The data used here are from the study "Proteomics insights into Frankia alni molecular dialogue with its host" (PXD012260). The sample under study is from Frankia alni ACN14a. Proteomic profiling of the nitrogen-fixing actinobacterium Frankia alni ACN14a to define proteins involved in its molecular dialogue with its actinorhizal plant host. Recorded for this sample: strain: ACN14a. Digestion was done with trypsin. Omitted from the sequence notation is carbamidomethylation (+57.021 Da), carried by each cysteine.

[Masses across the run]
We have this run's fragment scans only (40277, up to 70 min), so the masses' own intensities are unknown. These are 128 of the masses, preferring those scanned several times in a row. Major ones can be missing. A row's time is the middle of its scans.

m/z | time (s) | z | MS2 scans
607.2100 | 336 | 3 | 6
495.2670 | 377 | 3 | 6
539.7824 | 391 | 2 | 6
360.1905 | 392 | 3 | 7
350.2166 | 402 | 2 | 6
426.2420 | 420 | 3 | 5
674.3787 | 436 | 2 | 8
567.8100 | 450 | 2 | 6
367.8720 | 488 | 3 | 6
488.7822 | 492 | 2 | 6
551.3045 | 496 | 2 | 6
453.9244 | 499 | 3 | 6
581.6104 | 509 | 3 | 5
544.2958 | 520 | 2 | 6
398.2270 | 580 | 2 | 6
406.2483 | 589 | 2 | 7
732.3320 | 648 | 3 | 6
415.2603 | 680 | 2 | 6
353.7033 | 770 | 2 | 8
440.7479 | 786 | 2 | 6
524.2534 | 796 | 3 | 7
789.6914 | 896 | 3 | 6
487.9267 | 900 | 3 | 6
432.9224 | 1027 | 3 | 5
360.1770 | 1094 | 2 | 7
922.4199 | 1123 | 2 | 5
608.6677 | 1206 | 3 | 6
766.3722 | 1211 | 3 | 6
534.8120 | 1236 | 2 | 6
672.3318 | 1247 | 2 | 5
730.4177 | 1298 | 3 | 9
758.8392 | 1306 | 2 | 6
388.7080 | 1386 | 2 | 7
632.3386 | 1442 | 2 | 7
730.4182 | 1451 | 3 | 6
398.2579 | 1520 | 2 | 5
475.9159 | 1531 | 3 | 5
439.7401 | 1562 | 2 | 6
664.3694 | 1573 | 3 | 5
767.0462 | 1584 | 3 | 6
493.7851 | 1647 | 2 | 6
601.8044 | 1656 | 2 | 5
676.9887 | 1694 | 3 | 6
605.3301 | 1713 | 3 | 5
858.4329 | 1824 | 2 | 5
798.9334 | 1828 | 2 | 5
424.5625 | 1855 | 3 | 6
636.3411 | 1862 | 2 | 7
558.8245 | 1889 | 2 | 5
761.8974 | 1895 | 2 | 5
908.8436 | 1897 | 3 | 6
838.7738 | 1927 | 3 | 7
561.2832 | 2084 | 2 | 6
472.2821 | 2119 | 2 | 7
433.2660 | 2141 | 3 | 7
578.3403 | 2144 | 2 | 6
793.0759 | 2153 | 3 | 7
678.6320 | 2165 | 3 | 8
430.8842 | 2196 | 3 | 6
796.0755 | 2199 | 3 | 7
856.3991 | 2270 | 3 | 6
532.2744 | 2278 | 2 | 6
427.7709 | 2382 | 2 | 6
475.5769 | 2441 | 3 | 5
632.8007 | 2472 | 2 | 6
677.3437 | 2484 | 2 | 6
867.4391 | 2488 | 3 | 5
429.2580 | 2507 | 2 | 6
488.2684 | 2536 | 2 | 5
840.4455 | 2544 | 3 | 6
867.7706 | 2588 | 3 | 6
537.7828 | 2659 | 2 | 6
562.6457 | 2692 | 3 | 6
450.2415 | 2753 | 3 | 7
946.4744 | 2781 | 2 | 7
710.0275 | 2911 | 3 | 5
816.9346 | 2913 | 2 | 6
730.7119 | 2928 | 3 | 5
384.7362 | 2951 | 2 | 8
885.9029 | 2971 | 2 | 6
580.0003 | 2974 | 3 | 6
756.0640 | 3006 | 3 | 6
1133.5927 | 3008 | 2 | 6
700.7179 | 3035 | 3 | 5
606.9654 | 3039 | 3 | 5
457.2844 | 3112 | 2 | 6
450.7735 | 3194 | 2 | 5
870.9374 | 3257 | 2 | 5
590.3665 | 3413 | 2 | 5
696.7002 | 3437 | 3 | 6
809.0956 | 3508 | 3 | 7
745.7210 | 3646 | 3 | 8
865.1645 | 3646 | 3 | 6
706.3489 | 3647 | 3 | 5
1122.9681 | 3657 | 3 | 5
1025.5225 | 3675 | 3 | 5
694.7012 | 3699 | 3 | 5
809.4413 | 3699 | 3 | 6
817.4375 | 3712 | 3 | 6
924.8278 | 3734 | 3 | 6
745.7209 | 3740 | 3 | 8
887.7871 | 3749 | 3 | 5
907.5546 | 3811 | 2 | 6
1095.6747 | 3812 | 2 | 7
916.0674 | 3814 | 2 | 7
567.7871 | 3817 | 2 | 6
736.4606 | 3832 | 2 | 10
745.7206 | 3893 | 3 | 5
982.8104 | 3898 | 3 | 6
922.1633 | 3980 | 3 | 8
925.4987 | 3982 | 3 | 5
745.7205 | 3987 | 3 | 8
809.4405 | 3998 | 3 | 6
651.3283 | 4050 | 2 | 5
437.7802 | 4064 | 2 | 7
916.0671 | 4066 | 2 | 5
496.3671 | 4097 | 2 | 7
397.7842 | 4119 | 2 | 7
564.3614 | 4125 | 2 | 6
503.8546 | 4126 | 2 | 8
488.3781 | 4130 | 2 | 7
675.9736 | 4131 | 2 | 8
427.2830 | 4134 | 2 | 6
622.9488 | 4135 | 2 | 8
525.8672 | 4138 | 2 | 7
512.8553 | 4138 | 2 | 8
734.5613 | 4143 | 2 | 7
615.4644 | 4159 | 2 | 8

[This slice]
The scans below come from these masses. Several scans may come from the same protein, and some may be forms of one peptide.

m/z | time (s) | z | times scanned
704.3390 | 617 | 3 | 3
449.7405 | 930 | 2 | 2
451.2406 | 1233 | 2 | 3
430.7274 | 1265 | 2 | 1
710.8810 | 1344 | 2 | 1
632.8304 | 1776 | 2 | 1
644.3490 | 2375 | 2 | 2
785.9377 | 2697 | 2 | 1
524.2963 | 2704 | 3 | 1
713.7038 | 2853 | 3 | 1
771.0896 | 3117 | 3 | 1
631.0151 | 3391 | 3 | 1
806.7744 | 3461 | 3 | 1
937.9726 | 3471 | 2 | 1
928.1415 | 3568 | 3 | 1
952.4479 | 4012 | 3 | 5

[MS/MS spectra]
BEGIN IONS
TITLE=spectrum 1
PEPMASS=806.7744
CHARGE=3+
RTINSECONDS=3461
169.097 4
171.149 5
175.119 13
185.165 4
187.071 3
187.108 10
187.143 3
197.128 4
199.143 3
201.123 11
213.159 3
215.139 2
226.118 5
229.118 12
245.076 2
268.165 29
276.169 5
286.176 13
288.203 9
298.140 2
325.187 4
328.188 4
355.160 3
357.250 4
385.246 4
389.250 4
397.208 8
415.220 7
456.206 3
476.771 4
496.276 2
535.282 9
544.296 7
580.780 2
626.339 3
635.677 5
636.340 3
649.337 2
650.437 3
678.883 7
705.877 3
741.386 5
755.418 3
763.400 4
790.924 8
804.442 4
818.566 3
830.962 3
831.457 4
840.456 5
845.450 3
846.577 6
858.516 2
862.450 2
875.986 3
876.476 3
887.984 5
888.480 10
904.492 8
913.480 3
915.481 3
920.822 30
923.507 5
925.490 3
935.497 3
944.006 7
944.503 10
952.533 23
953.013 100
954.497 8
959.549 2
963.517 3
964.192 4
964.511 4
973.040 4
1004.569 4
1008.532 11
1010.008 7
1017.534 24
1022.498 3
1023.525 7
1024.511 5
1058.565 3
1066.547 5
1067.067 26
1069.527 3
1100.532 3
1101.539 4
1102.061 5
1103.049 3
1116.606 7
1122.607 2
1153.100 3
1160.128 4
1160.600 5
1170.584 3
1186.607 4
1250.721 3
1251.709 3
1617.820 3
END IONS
Suggested sequence: VSVVEPGAVVTELADHLREEIR, probability 99%
Source protein: Clavaldehyde dehydrogenase (cad, Q0RGK7)
Matched peaks: 169.10 b2-H2O | 171.15 int. VV-CO | 175.12 y1 | 187.07 int. AD | 187.11 b2 | 199.14 int. VV | 201.12 int. VT | 226.12 int. PGA | 229.12 int. VE | 268.17 b3-H2O | 286.18 b3 | 288.20 y2 | 325.19 int. PGAV | 328.19 int. VVE | 355.16 int. EPGA | 357.25 a4 | 385.25 b4 | 415.22 int. SVVE | 476.77 y7++ | 496.28 b5-H2O | 626.34 y10++ | 741.39 y12++ | 790.92 y13++ | 831.46 y14-H2O++ | 840.46 y14++ | 875.99 y15++ | 904.49 y16++ | 935.50 y7-NH3 | 944.01 y17-H2O++ | 944.50 y17-NH3++ | 952.53 y7 | 953.01 y17++ | 1008.53 y18-H2O++ | 1017.53 y18++ | 1058.57 y19-NH3++ | 1067.07 y19++ | 1116.61 y20++ | 1122.61 b21++ | 1160.13 y21++

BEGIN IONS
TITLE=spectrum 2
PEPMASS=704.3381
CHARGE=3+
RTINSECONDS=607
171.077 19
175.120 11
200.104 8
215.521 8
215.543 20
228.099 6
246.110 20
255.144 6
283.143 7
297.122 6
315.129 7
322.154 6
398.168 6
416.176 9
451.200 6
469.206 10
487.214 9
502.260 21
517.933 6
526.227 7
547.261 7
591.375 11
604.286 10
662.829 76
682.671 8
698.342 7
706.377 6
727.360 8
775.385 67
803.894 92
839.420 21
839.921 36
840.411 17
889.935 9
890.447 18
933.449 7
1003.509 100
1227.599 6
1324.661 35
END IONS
Suggested sequence: SGTSTAGPGAPSHPAESHAHVR, probability 99%
Source protein: Predicted hydrolase or acyltransferase (Alpha/beta hydrolase superfamily) (FRAAL3118, Q0RL43)
Matched peaks: 175.12 y1 | 228.10 b3-H2O | 246.11 b3 | 283.14 int. AGPG | 315.13 b4-H2O | 322.15 int. PSH | 416.18 b5-H2O | 487.21 b6-H2O | 502.26 y9++ | 547.26 int. PGAPSH | 662.83 y12++ | 698.34 y13++ | 706.38 y6 | 775.39 y15++ | 803.89 y16++ | 839.42 y17++ | 839.92 y17++ isotope | 889.94 y18++ | 933.45 y19++ | 1003.51 y9 | 1227.60 y11 | 1324.66 y12

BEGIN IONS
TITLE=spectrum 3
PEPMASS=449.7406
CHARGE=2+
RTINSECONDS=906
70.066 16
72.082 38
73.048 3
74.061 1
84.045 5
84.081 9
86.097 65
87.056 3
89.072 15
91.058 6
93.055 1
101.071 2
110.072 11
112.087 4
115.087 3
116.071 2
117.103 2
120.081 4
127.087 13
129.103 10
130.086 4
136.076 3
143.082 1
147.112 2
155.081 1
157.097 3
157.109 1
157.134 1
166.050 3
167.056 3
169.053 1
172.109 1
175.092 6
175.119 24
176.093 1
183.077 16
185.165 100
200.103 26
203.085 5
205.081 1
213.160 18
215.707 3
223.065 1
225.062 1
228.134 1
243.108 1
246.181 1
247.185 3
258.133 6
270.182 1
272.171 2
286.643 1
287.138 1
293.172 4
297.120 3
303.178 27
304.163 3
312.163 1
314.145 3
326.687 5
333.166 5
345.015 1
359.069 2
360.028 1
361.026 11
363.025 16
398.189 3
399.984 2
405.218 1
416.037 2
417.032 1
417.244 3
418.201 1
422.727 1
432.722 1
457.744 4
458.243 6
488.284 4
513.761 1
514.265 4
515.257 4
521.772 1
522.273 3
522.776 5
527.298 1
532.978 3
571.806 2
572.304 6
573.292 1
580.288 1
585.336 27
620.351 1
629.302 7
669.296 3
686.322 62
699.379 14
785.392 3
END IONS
Suggested sequence: LVGGGPDGAR, probability 99%
Source protein: Transmembrane protein (FRAAL6856, Q0RAR1)
Matched peaks: 70.07 Imm-P | 72.08 Imm-V | 86.10 Imm-L/I | 112.09 Imm-R-NH3 | 127.09 int. GP-CO | 129.10 int. VG-CO | 155.08 int. GP | 157.10 int. VG | 157.11 y1-H2O | 175.12 y1 | 185.17 a2 | 213.16 b2 | 258.13 y5++ | 270.18 b3 | 286.64 y6++ | 303.18 y3 | 418.20 y4 | 515.26 y5 | 629.30 y7 | 669.30 y8-NH3 | 686.32 y8 | 785.39 y9

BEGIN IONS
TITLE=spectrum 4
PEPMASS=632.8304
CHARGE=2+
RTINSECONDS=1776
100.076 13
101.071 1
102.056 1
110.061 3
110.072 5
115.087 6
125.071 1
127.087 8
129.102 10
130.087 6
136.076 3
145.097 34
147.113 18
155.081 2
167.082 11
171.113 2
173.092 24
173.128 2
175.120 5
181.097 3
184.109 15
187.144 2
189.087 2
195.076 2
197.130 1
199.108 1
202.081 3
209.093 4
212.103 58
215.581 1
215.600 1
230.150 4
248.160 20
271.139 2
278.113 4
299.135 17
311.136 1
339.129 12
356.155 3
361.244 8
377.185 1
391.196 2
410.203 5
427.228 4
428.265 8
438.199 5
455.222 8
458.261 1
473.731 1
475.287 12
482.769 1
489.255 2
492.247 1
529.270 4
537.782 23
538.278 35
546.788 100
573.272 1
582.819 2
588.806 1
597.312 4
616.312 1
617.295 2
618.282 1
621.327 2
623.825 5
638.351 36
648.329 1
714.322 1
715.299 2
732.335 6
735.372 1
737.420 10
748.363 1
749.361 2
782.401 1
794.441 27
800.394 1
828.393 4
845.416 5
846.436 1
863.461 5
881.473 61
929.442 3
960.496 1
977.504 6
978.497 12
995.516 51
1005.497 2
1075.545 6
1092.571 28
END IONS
Suggested sequence: ATPNSGVYNLTK, probability 99%
Source protein: Clavaldehyde dehydrogenase (cad, Q0RGK7)
Matched peaks: 129.10 y1-H2O | 130.09 y1-NH3 | 136.08 Imm-Y | 145.10 a2 | 147.11 y1 | 155.08 b2-H2O | 171.11 int. TP-CO | 173.09 b2 | 181.10 int. TP-H2O | 184.11 int. PN-CO | 199.11 int. TP | 202.08 int. NS | 212.10 int. PN | 230.15 y2-H2O | 248.16 y2 | 278.11 int. YN | 299.14 int. PNS | 356.16 int. PNSG | 361.24 y3 | 377.19 int. VYN | 391.20 int. YNL | 455.22 int. PNSGV | 458.26 y4-NH3 | 475.29 y4 | 489.26 y9-H2O++ | 492.25 int. YNLT | 537.78 y10-H2O++ | 538.28 y10-NH3++ | 546.79 y10++ | 597.31 y11++ | 621.33 y5-NH3 | 623.83 p-H2O++ | 638.35 y5 | 737.42 y6 | 794.44 y7 | 863.46 y8-H2O | 881.47 y8 | 977.50 y9-H2O | 978.50 y9-NH3 | 995.52 y9 | 1075.55 y10-NH3 | 1092.57 y10

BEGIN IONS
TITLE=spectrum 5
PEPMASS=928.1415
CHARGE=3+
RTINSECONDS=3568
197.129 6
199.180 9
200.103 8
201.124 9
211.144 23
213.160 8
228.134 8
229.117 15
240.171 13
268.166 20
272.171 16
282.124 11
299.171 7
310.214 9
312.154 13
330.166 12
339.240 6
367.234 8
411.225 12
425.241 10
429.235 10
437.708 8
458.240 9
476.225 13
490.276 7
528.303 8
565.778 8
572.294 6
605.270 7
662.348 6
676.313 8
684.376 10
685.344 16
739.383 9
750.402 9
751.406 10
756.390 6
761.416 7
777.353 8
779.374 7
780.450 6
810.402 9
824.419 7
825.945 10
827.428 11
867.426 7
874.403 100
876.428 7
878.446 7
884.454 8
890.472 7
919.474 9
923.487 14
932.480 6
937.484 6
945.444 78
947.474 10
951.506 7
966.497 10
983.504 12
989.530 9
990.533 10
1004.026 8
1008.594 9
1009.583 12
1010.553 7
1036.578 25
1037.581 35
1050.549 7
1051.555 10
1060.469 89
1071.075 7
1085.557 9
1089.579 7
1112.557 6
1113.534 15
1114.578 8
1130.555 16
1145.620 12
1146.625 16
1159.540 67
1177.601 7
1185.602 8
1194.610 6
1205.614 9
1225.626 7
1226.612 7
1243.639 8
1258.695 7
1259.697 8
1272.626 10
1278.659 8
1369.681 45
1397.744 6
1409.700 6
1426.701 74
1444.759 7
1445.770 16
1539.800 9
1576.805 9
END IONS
Suggested sequence: LDTVVNNAGVM(+15.99)LLGPIVDAPTAEWDR, probability 99%
Source protein: Clavaldehyde dehydrogenase (cad, Q0RGK7)
Matched peaks: 201.12 a2 | 211.14 int. PI | 213.16 int. IV | 228.13 int. AGV | 229.12 b2 | 268.17 int. LGP | 310.21 int. PIV | 312.15 b3-H2O | 330.17 b3 | 367.23 int. GPIV | 411.23 b4-H2O | 425.24 int. PIVD | 429.24 b4 | 437.71 y7++ | 476.23 y3 | 528.30 b5 | 605.27 y4 | 676.31 y5 | 685.34 y12++ | 756.39 b7 | 777.35 y6 | 810.40 b8-NH3 | 827.43 b8 | 867.43 b9-NH3 | 874.40 y7 | 884.45 b9 | 945.44 y8 | 966.50 b10-NH3 | 1060.47 y9 | 1113.53 b11-NH3 | 1130.56 b11 | 1159.54 y10 | 1177.60 y22++ | 1225.63 b12-H2O | 1226.61 b12-NH3 | 1243.64 b12 | 1272.63 y11 | 1369.68 y12 | 1426.70 y13 | 1539.80 y14

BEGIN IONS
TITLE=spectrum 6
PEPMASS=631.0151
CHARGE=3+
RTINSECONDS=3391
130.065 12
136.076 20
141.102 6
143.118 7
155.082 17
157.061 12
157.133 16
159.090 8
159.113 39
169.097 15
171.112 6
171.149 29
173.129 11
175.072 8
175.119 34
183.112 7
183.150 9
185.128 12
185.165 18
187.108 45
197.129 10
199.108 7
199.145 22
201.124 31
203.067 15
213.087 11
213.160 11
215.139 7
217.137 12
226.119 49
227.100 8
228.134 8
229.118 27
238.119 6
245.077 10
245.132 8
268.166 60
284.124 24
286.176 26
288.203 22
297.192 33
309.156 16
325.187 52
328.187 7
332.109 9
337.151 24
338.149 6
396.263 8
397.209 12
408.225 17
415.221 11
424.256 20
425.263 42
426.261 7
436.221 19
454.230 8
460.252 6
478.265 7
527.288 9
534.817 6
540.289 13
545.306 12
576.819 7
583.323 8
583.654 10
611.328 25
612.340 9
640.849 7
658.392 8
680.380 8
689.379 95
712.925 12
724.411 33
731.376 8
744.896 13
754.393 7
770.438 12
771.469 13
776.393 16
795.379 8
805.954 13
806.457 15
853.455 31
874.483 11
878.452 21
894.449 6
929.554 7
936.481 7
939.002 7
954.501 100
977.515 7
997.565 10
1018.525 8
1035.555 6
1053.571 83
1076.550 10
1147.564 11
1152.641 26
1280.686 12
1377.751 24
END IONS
Against scan 1, this peptide measures about 527.28 Da lighter. The peaks in common include that scan's b2, b3, y1 and y2. Shifted by that mass, divided by the ion's charge: scan 1's y7 to 425.26 (y3 here), y13++ to 527.29 (y9++ here), y14++ to 576.82 (y10++ here), y15++ to 612.34 (y11++ here), y16++ to 640.85 (y12++ here).
Suggested sequence: VSVVEPGAVVTELADHLR, probability 99%
Source protein: Clavaldehyde dehydrogenase (cad, Q0RGK7)
Matched peaks: 143.12 int. AV-CO | 155.08 int. PG | 157.13 int. LA-CO | 159.11 a2 | 169.10 b2-H2O | 171.11 int. AV | 171.15 int. VV-CO | 173.13 int. VT-CO | 175.12 y1 | 183.11 int. VT-H2O | 185.13 int. LA | 187.11 b2 | 199.15 int. VV | 201.12 int. VT | 226.12 int. PGA | 228.13 int. GAV | 229.12 int. VE | 268.17 b3-H2O | 284.12 int. EPG | 286.18 b3 | 288.20 y2 | 325.19 int. PGAV | 328.19 int. VVE | 415.22 int. SVVE | 424.26 int. PGAVV | 425.26 y3 | 527.29 y9++ | 540.29 y4 | 576.82 y10++ | 612.34 y11++ | 640.85 y12++ | 680.38 y13-H2O++ | 689.38 y13++ | 724.41 y6 | 744.90 y14-H2O++ | 853.46 y7 | 954.50 y8 | 1035.56 y9-H2O | 1053.57 y9 | 1152.64 y10 | 1377.75 y13

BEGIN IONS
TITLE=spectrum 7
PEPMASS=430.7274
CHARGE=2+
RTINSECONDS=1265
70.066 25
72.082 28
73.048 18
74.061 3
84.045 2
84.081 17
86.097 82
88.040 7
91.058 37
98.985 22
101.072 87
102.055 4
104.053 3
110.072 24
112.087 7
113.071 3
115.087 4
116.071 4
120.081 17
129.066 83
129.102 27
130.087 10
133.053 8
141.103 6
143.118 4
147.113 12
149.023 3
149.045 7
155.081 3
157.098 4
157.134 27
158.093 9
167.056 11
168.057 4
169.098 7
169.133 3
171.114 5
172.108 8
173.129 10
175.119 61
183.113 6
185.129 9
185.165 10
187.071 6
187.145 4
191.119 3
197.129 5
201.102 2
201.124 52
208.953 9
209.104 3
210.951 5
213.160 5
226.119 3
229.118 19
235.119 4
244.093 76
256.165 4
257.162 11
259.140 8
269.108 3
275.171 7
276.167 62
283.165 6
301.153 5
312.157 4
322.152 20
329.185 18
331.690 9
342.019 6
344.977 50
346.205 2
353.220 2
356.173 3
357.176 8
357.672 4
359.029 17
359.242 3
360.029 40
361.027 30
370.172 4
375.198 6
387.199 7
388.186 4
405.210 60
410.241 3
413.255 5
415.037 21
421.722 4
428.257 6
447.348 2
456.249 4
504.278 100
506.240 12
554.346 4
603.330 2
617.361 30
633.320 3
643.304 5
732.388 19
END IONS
Suggested sequence: GADLVETR, probability 99%
Source protein: Predicted hydrolase or acyltransferase (Alpha/beta hydrolase superfamily) (FRAAL3118, Q0RL43)
Matched peaks: 72.08 Imm-V | 74.06 Imm-T | 84.05 Imm-E-H2O | 86.10 Imm-L/I | 88.04 Imm-D | 101.07 a2 | 102.06 Imm-E | 112.09 Imm-R-NH3 | 129.07 b2 | 158.09 y1-NH3 | 175.12 y1 | 185.17 int. LV-CO | 187.07 int. AD | 201.12 int. DL-CO | 213.16 int. LV | 229.12 int. DL | 244.09 b3 | 259.14 y2-NH3 | 276.17 y2 | 329.19 a4 | 357.18 b4 | 387.20 y3-H2O | 388.19 y3-NH3 | 405.21 y3 | 421.72 p-H2O++ | 456.25 b5 | 504.28 y4 | 617.36 y5 | 732.39 y6

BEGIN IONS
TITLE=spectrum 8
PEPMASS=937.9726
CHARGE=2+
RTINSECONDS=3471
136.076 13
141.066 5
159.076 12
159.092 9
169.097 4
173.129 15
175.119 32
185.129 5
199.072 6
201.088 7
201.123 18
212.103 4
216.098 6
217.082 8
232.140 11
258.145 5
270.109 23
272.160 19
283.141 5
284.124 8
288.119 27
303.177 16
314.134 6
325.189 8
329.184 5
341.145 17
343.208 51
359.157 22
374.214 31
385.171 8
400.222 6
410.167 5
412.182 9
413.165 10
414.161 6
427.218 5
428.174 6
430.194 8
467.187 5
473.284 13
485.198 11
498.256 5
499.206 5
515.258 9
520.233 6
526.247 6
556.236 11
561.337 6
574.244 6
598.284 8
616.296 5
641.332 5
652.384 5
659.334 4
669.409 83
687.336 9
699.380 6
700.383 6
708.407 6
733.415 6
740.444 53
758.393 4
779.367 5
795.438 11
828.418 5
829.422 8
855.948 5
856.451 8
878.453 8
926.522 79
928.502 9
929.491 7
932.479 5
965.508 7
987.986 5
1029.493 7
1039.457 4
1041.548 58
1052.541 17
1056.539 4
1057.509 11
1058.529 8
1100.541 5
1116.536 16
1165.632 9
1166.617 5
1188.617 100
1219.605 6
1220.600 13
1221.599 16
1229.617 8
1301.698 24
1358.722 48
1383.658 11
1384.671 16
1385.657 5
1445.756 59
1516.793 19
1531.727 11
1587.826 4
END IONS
Suggested sequence: ASEAASGLFDWAPVVAAGR, probability 99%
Source protein: Predicted hydrolase or acyltransferase (Alpha/beta hydrolase superfamily) (FRAAL3118, Q0RL43)
Matched peaks: 141.07 b2-H2O | 159.08 b2 | 159.09 Imm-W | 169.10 int. AP | 175.12 y1 | 199.07 int. SE-H2O | 201.09 int. EA | 216.10 int. ASG | 217.08 int. SE | 232.14 y2 | 258.15 int. SGL | 270.11 b3-H2O | 288.12 b3 | 303.18 y3 | 329.18 int. ASGL | 341.15 b4-H2O | 359.16 b4 | 374.21 y4 | 412.18 b5-H2O | 430.19 b5 | 473.28 y5 | 556.24 b7-H2O | 574.24 b7 | 652.38 y7-NH3 | 659.33 a8 | 669.41 y7 | 687.34 b8 | 740.44 y8 | 926.52 y9 | 1041.55 y10 | 1188.62 y11 | 1301.70 y12 | 1358.72 y13 | 1445.76 y14 | 1516.79 y15 | 1587.83 y16

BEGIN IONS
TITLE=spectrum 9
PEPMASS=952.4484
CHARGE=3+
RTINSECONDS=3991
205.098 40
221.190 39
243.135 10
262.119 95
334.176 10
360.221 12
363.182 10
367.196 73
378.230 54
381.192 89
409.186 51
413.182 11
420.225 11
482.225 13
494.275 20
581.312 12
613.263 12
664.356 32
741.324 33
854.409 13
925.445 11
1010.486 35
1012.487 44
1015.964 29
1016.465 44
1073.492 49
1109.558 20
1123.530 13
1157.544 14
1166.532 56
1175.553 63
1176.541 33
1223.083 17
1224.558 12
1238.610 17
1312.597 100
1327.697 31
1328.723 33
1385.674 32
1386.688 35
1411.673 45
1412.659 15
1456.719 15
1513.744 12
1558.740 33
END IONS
Suggested sequence: no peptide assigned
Several fragments fit a peptide of similar m/z: GFGFISVDGGGSDVFVHYSAIQMDGYK, 3+, precursor 951.78. Ions: 205.10 b2 | 262.12 b3 | 367.20 y3 | 409.19 b4 | 482.23 y4 | 613.26 y5 | 741.32 y6 | 854.41 y7 | 925.45 y8 | 1312.60 y11 | 1411.67 y12 | 1558.74 y13

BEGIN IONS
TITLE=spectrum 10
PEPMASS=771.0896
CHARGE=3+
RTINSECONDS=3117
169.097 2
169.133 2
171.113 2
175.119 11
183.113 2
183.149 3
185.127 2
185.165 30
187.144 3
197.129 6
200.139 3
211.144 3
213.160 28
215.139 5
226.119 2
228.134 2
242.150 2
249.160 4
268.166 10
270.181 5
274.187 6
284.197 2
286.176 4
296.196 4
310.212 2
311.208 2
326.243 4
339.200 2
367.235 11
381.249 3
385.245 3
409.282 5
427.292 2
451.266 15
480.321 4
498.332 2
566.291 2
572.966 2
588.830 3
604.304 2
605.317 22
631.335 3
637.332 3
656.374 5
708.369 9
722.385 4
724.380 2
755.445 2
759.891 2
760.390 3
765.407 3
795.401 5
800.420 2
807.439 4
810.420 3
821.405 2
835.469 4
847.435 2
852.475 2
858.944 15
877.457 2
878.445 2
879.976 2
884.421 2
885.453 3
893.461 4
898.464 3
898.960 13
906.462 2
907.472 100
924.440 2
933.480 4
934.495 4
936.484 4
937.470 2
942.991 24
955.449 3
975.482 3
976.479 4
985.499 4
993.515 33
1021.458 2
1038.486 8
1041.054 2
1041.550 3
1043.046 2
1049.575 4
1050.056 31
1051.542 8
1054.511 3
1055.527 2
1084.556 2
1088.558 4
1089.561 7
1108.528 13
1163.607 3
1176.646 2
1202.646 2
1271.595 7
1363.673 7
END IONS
Suggested sequence: LVLTAPPTAWATRPAQADLYR, probability 98%
Source protein: Predicted hydrolase or acyltransferase (Alpha/beta hydrolase superfamily) (FRAAL3118, Q0RL43)
Matched peaks: 169.10 int. AP | 175.12 y1 | 185.17 a2 | 187.14 int. LT-CO | 197.13 int. LT-H2O | 213.16 b2 | 215.14 int. LT | 268.17 int. LTA-H2O | 286.18 int. LTA | 326.24 b3 | 385.25 int. VLTA | 409.28 b4-H2O | 427.29 b4 | 451.27 y3 | 480.32 b5-H2O | 498.33 b5 | 566.29 y4 | 631.34 y11++ | 637.33 y5 | 724.38 y12++ | 759.89 y13++ | 760.39 y13++ isotope | 810.42 y14++ | 858.94 y15++ | 898.46 y16-H2O++ | 898.96 y16-NH3++ | 907.47 y16++ | 933.48 y8 | 942.99 y17++ | 993.52 y18++ | 1041.05 y19-H2O++ | 1041.55 y19-NH3++ | 1050.06 y19++
Probably co-isolated: ALLHSAEIVDNINESESFGIR, 3+, precursor 772.06. Ions: 185.13 b2 | 708.37 y6 | 722.39 b7 | 795.40 y7 | 835.47 b8 | 924.44 y8 | 1038.49 y9 | 1163.61 b11

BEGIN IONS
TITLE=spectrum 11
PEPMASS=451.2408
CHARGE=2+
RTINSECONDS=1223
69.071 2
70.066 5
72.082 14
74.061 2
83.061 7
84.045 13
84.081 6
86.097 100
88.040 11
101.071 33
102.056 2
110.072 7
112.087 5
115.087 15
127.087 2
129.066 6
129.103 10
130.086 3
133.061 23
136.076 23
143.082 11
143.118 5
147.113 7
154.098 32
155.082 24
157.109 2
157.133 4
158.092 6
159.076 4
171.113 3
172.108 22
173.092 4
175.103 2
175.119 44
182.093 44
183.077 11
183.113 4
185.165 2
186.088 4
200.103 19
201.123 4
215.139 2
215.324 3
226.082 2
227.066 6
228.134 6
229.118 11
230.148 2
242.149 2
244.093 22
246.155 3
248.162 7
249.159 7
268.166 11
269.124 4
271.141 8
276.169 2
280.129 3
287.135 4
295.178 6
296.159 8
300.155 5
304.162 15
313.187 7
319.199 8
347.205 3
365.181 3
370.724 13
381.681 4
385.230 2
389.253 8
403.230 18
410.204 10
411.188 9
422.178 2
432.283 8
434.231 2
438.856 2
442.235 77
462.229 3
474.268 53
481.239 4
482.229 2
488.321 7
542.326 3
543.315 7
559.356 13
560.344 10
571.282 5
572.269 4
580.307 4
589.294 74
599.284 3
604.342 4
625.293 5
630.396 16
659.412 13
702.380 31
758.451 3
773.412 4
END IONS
Suggested sequence: QAIDAVER, probability 99%
Source protein: Clavaldehyde dehydrogenase (cad, Q0RGK7)
Matched peaks: 72.08 Imm-V | 84.05 Imm-E-H2O | 86.10 Imm-L/I | 88.04 Imm-D | 101.07 a1 | 102.06 Imm-E | 112.09 Imm-R-NH3 | 143.12 int. AV-CO | 157.11 y1-H2O | 158.09 y1-NH3 | 171.11 int. AV | 172.11 a2 | 175.12 y1 | 182.09 b2-H2O | 183.08 b2-NH3 | 200.10 b2 | 201.12 int. ID-CO | 229.12 int. ID | 287.14 y2-NH3 | 295.18 b3-H2O | 296.16 b3-NH3 | 300.16 int. AID | 304.16 y2 | 313.19 b3 | 403.23 y3 | 410.20 b4-H2O | 411.19 b4-NH3 | 442.24 p-H2O++ | 474.27 y4 | 481.24 b5-H2O | 482.23 b5-NH3 | 571.28 y5-H2O | 572.27 y5-NH3 | 580.31 b6-H2O | 589.29 y5 | 702.38 y6 | 773.41 y7

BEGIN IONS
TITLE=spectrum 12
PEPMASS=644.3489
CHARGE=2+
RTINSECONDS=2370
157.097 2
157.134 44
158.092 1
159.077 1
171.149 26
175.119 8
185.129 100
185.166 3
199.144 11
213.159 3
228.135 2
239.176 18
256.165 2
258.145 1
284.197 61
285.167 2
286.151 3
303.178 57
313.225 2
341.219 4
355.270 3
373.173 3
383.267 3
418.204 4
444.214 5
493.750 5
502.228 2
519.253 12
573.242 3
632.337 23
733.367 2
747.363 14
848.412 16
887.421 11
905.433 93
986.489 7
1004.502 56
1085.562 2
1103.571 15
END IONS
Suggested sequence: ALVVGTDITDQR, probability 99%
Source protein: Clavaldehyde dehydrogenase (cad, Q0RGK7)
Matched peaks: 157.10 int. VG | 157.13 a2 | 158.09 y1-NH3 | 159.08 int. GT | 171.15 int. VV-CO | 175.12 y1 | 185.13 b2 | 185.17 int. LV-CO | 199.14 int. VV | 213.16 int. LV | 256.17 int. VVG | 258.15 int. VGT | 284.20 b3 | 285.17 y2-H2O | 286.15 y2-NH3 | 303.18 y2 | 355.27 a4 | 373.17 int. VGTD | 383.27 b4 | 418.20 y3 | 444.21 y8-H2O++ | 493.75 y9-H2O++ | 502.23 y4-NH3 | 519.25 y4 | 632.34 y5 | 747.36 y6 | 848.41 y7 | 887.42 y8-H2O | 905.43 y8 | 986.49 y9-H2O | 1004.50 y9 | 1085.56 y10-H2O | 1103.57 y10

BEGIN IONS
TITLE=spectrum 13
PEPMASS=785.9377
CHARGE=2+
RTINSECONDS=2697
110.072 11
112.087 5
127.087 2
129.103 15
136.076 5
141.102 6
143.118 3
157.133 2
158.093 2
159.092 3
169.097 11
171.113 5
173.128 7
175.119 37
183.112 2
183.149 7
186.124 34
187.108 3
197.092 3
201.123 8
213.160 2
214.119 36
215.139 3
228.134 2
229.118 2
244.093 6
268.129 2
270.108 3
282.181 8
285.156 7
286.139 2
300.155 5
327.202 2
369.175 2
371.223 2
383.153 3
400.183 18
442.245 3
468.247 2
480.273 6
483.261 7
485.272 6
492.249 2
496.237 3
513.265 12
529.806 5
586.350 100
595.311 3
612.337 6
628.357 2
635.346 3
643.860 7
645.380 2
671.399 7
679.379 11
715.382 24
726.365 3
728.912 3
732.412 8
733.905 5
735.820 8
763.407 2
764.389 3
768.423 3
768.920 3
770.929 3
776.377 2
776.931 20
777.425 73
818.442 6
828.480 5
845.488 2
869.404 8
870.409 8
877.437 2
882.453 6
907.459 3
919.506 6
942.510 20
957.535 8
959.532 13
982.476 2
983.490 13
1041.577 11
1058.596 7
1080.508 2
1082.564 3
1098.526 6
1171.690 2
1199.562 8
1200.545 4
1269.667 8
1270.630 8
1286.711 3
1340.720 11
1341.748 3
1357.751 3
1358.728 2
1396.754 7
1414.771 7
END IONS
Suggested sequence: NVADLVNISSVAGRR, probability 99%
Source protein: Clavaldehyde dehydrogenase (cad, Q0RGK7)
Matched peaks: 112.09 Imm-R-NH3 | 143.12 int. VA-CO | 158.09 y1-NH3 | 169.10 int. SV-H2O | 171.11 int. VA | 173.13 int. IS-CO | 175.12 y1 | 183.11 int. IS-H2O | 186.12 a2 | 187.11 int. SV | 197.09 b2-NH3 | 201.12 int. IS | 213.16 int. LV | 214.12 b2 | 228.13 int. NI | 229.12 int. DL | 268.13 b3-NH3 | 285.16 b3 | 286.14 int. VAD | 300.16 int. ADL | 327.20 int. LVN | 383.15 b4-NH3 | 400.18 b4 | 442.25 y4-NH3 | 480.27 y9++ | 485.27 a5 | 496.24 b5-NH3 | 513.27 b5 | 529.81 y10++ | 586.35 y11++ | 595.31 b6-NH3 | 612.34 b6 | 628.36 y6-NH3 | 635.35 y12-NH3++ | 643.86 y12++ | 645.38 y6 | 679.38 y13++ | 715.38 y7-NH3 | 726.37 b7 | 728.91 y14++ | 732.41 y7 | 776.93 p-H2O++ | 777.43 p-NH3++ | 828.48 y8-NH3 | 845.49 y8 | 942.51 y9-NH3 | 959.53 y9 | 1041.58 y10-NH3 | 1058.60 y10 | 1171.69 y11 | 1286.71 y12 | 1340.72 y13-NH3 | 1357.75 y13 | 1396.75 b14

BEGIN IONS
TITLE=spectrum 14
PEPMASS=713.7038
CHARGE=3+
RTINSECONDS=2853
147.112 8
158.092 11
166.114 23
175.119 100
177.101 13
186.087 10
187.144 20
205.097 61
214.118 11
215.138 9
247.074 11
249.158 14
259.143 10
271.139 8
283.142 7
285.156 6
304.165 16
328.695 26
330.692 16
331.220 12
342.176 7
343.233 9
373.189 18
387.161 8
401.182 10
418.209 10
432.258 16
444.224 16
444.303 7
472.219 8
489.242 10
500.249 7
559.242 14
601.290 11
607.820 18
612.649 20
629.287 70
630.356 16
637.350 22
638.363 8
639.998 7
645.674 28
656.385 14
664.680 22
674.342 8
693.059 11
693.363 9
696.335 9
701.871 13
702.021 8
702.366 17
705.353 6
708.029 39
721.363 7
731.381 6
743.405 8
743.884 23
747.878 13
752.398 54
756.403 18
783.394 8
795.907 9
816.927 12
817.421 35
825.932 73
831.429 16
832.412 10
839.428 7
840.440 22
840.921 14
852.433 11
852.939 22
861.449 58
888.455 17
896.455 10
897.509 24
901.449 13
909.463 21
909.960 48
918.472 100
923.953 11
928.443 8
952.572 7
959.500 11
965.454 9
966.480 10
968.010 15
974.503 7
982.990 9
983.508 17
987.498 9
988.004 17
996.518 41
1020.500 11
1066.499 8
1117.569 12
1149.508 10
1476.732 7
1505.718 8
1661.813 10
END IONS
Suggested sequence: FGVNAFTESLRQEVTERR, probability 99%
Source protein: Clavaldehyde dehydrogenase (cad, Q0RGK7)
Matched peaks: 158.09 y1-NH3 | 166.11 y2++ | 175.12 y1 | 177.10 a2 | 186.09 int. NA | 205.10 b2 | 214.12 int. VN | 271.14 int. GVN | 285.16 int. VNA | 304.17 b3 | 330.69 y5++ | 331.22 y2 | 342.18 int. GVNA | 401.18 b4-NH3 | 418.21 b4 | 472.22 b5-NH3 | 489.24 b5 | 612.65 y15+++ | 637.35 y10++ | 645.67 y16+++ | 664.68 y17+++ | 693.36 y11-NH3++ | 701.87 y11++ | 702.37 y11++ isotope | 708.03 p-NH3+++ | 743.88 y12-NH3++ | 752.40 y12++ | 816.93 y13-H2O++ | 817.42 y13-NH3++ | 825.93 y13++ | 852.94 y14-NH3++ | 861.45 y14++ | 909.46 y15-H2O++ | 909.96 y15-NH3++ | 918.47 y15++ | 959.50 y16-NH3++ | 968.01 y16++ | 982.99 b17++ | 988.00 y17-NH3++ | 996.52 y17++

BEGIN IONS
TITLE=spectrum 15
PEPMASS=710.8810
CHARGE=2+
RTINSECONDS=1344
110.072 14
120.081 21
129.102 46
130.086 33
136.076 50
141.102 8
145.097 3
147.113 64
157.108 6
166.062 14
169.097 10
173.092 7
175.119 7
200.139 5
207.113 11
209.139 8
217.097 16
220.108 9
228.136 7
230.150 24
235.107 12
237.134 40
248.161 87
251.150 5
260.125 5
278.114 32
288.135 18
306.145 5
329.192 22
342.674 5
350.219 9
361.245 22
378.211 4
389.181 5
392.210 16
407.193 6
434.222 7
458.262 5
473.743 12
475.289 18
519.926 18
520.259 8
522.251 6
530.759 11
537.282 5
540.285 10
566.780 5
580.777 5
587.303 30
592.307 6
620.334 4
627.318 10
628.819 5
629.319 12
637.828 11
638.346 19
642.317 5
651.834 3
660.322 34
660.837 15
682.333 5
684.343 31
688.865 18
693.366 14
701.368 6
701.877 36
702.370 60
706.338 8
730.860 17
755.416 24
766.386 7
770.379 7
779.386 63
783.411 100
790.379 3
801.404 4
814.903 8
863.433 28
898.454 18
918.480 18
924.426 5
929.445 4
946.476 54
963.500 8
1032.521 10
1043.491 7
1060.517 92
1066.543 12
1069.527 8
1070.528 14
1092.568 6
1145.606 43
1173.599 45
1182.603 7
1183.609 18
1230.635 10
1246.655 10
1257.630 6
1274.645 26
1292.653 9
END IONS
Against scan 4, the neutral mass is about 156.10 Da heavier. Shared peaks include scan 4's y1, y2, y3, y4, y5 and y10. Shifted by that mass: that scan's b2 to 329.19 (b3 here).
Suggested sequence: RATPNSGVYNLTK, probability 99%
Source protein: Clavaldehyde dehydrogenase (cad, Q0RGK7)
Matched peaks: 129.10 y1-H2O | 130.09 y1-NH3 | 136.08 Imm-Y | 145.10 int. AT-CO | 147.11 y1 | 173.09 int. AT | 200.14 int. NL-CO | 228.14 int. NL | 230.15 y2-H2O | 248.16 y2 | 278.11 int. YN | 329.19 b3 | 342.67 b7++ | 361.25 y3 | 392.21 b8++ | 458.26 y4-NH3 | 473.74 b9++ | 475.29 y4 | 522.25 b10-NH3++ | 530.76 b10++ | 540.29 b5 | 587.30 b11++ | 620.33 y5-H2O | 627.32 b6 | 628.82 b12-H2O++ | 629.32 b12-NH3++ | 637.83 b12++ | 638.35 y5 | 684.34 b7 | 701.88 p-H2O++ | 702.37 p-NH3++ | 755.42 a8 | 766.39 b8-NH3 | 783.41 b8 | 918.48 a9 | 929.45 b9-NH3 | 946.48 b9 | 1032.52 a10 | 1043.49 b10-NH3 | 1060.52 b10 | 1092.57 y10 | 1145.61 a11 | 1173.60 b11 | 1246.66 y12-H2O | 1257.63 b12-NH3 | 1274.65 b12
Probably co-isolated: FSATPAPPPRPHTDPESAEK, 3+, precursor 711.35. Ions: 235.11 b2 | 306.15 b3 | 407.19 b4 | 434.22 y4 | 660.32 y6

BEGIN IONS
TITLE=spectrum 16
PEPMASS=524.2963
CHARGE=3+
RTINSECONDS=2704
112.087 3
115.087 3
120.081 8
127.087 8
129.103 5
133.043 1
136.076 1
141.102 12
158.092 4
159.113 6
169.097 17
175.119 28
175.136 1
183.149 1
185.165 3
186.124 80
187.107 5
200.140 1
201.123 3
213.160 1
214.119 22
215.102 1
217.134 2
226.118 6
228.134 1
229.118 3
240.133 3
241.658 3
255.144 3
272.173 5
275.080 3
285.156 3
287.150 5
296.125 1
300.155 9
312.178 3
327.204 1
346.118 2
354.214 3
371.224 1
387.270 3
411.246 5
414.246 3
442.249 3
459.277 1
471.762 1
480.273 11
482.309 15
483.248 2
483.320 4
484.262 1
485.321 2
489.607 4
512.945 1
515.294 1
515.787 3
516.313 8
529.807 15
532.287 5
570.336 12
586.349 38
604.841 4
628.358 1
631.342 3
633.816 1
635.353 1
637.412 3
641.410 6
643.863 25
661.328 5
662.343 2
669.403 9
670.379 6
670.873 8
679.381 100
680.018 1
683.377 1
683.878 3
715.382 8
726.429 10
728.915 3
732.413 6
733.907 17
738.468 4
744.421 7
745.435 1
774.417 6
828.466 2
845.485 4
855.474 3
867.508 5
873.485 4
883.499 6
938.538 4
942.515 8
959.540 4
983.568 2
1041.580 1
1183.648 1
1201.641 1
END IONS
Same neutral mass as scan 13, at another charge and at about the same time. The peaks in common include scan 13's y7, y9, y9++, y10++, y11++, y12++, y13++ and y14++.
Suggested sequence: NVADLVNISSVAGRR, probability 90%
Source protein: Clavaldehyde dehydrogenase (cad, Q0RGK7)
Matched peaks: 112.09 Imm-R-NH3 | 158.09 y1-NH3 | 159.11 int. SV-CO | 169.10 int. SV-H2O | 175.12 y1 | 185.17 int. LV-CO | 186.12 a2 | 187.11 int. SV | 200.14 int. NI-CO | 201.12 int. IS | 213.16 int. LV | 214.12 b2 | 228.13 int. NI | 229.12 int. DL | 285.16 b3 | 300.16 int. ADL | 327.20 int. LVN | 414.25 y8-H2O++ | 442.25 y4-NH3 | 459.28 y4 | 471.76 y9-NH3++ | 480.27 y9++ | 529.81 y10++ | 586.35 y11++ | 628.36 y6-NH3 | 635.35 y12-NH3++ | 643.86 y12++ | 670.38 y13-H2O++ | 670.87 y13-NH3++ | 679.38 y13++ | 715.38 y7-NH3 | 728.92 y14++ | 732.41 y7 | 828.47 y8-NH3 | 942.52 y9-NH3 | 959.54 y9 | 1041.58 y10-NH3

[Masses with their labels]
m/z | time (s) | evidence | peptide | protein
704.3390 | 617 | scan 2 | SGTSTAGPGAPSHPAESHAHVR | Predicted hydrolase or acyltransferase (Alpha/beta hydrolase superfamily) (Q0RL43)
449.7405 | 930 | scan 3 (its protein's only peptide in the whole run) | LVGGGPDGAR | Transmembrane protein (Q0RAR1) (rests on one peptide)
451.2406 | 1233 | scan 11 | QAIDAVER | cad
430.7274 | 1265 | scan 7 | GADLVETR | Predicted hydrolase or acyltransferase (Alpha/beta hydrolase superfamily) (Q0RL43)
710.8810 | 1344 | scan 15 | RATPNSGVYNLTK | cad
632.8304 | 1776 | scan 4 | ATPNSGVYNLTK | cad
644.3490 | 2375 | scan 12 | ALVVGTDITDQR | cad
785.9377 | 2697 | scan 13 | NVADLVNISSVAGRR | cad
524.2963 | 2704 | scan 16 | NVADLVNISSVAGRR | cad
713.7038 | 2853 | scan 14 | FGVNAFTESLRQEVTERR | cad
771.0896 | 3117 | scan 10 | LVLTAPPTAWATRPAQADLYR | Predicted hydrolase or acyltransferase (Alpha/beta hydrolase superfamily) (Q0RL43)
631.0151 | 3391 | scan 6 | VSVVEPGAVVTELADHLR | cad
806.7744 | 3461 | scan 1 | VSVVEPGAVVTELADHLREEIR | cad
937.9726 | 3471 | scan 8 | ASEAASGLFDWAPVVAAGR | Predicted hydrolase or acyltransferase (Alpha/beta hydrolase superfamily) (Q0RL43)
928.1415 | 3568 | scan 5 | LDTVVNNAGVM(+15.99)LLGPIVDAPTAEWDR | cad
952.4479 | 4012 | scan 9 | unlabelled | -

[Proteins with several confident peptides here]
- Scans 1, 4, 5, 6, 11, 12, 13, 14, 15 and 16: 9 peptides of Clavaldehyde dehydrogenase (cad, Q0RGK7). These scans cover residues 54-73, 81-106, 136-180 and 183-204 of its 250 residues.
- Scans 2, 7, 8 and 10: 4 peptides of Predicted hydrolase or acyltransferase (Alpha/beta hydrolase superfamily) (FRAAL3118, Q0RL43). These scans cover residues 2-23, 49-67, 137-157 and 159-166 of its 287 residues.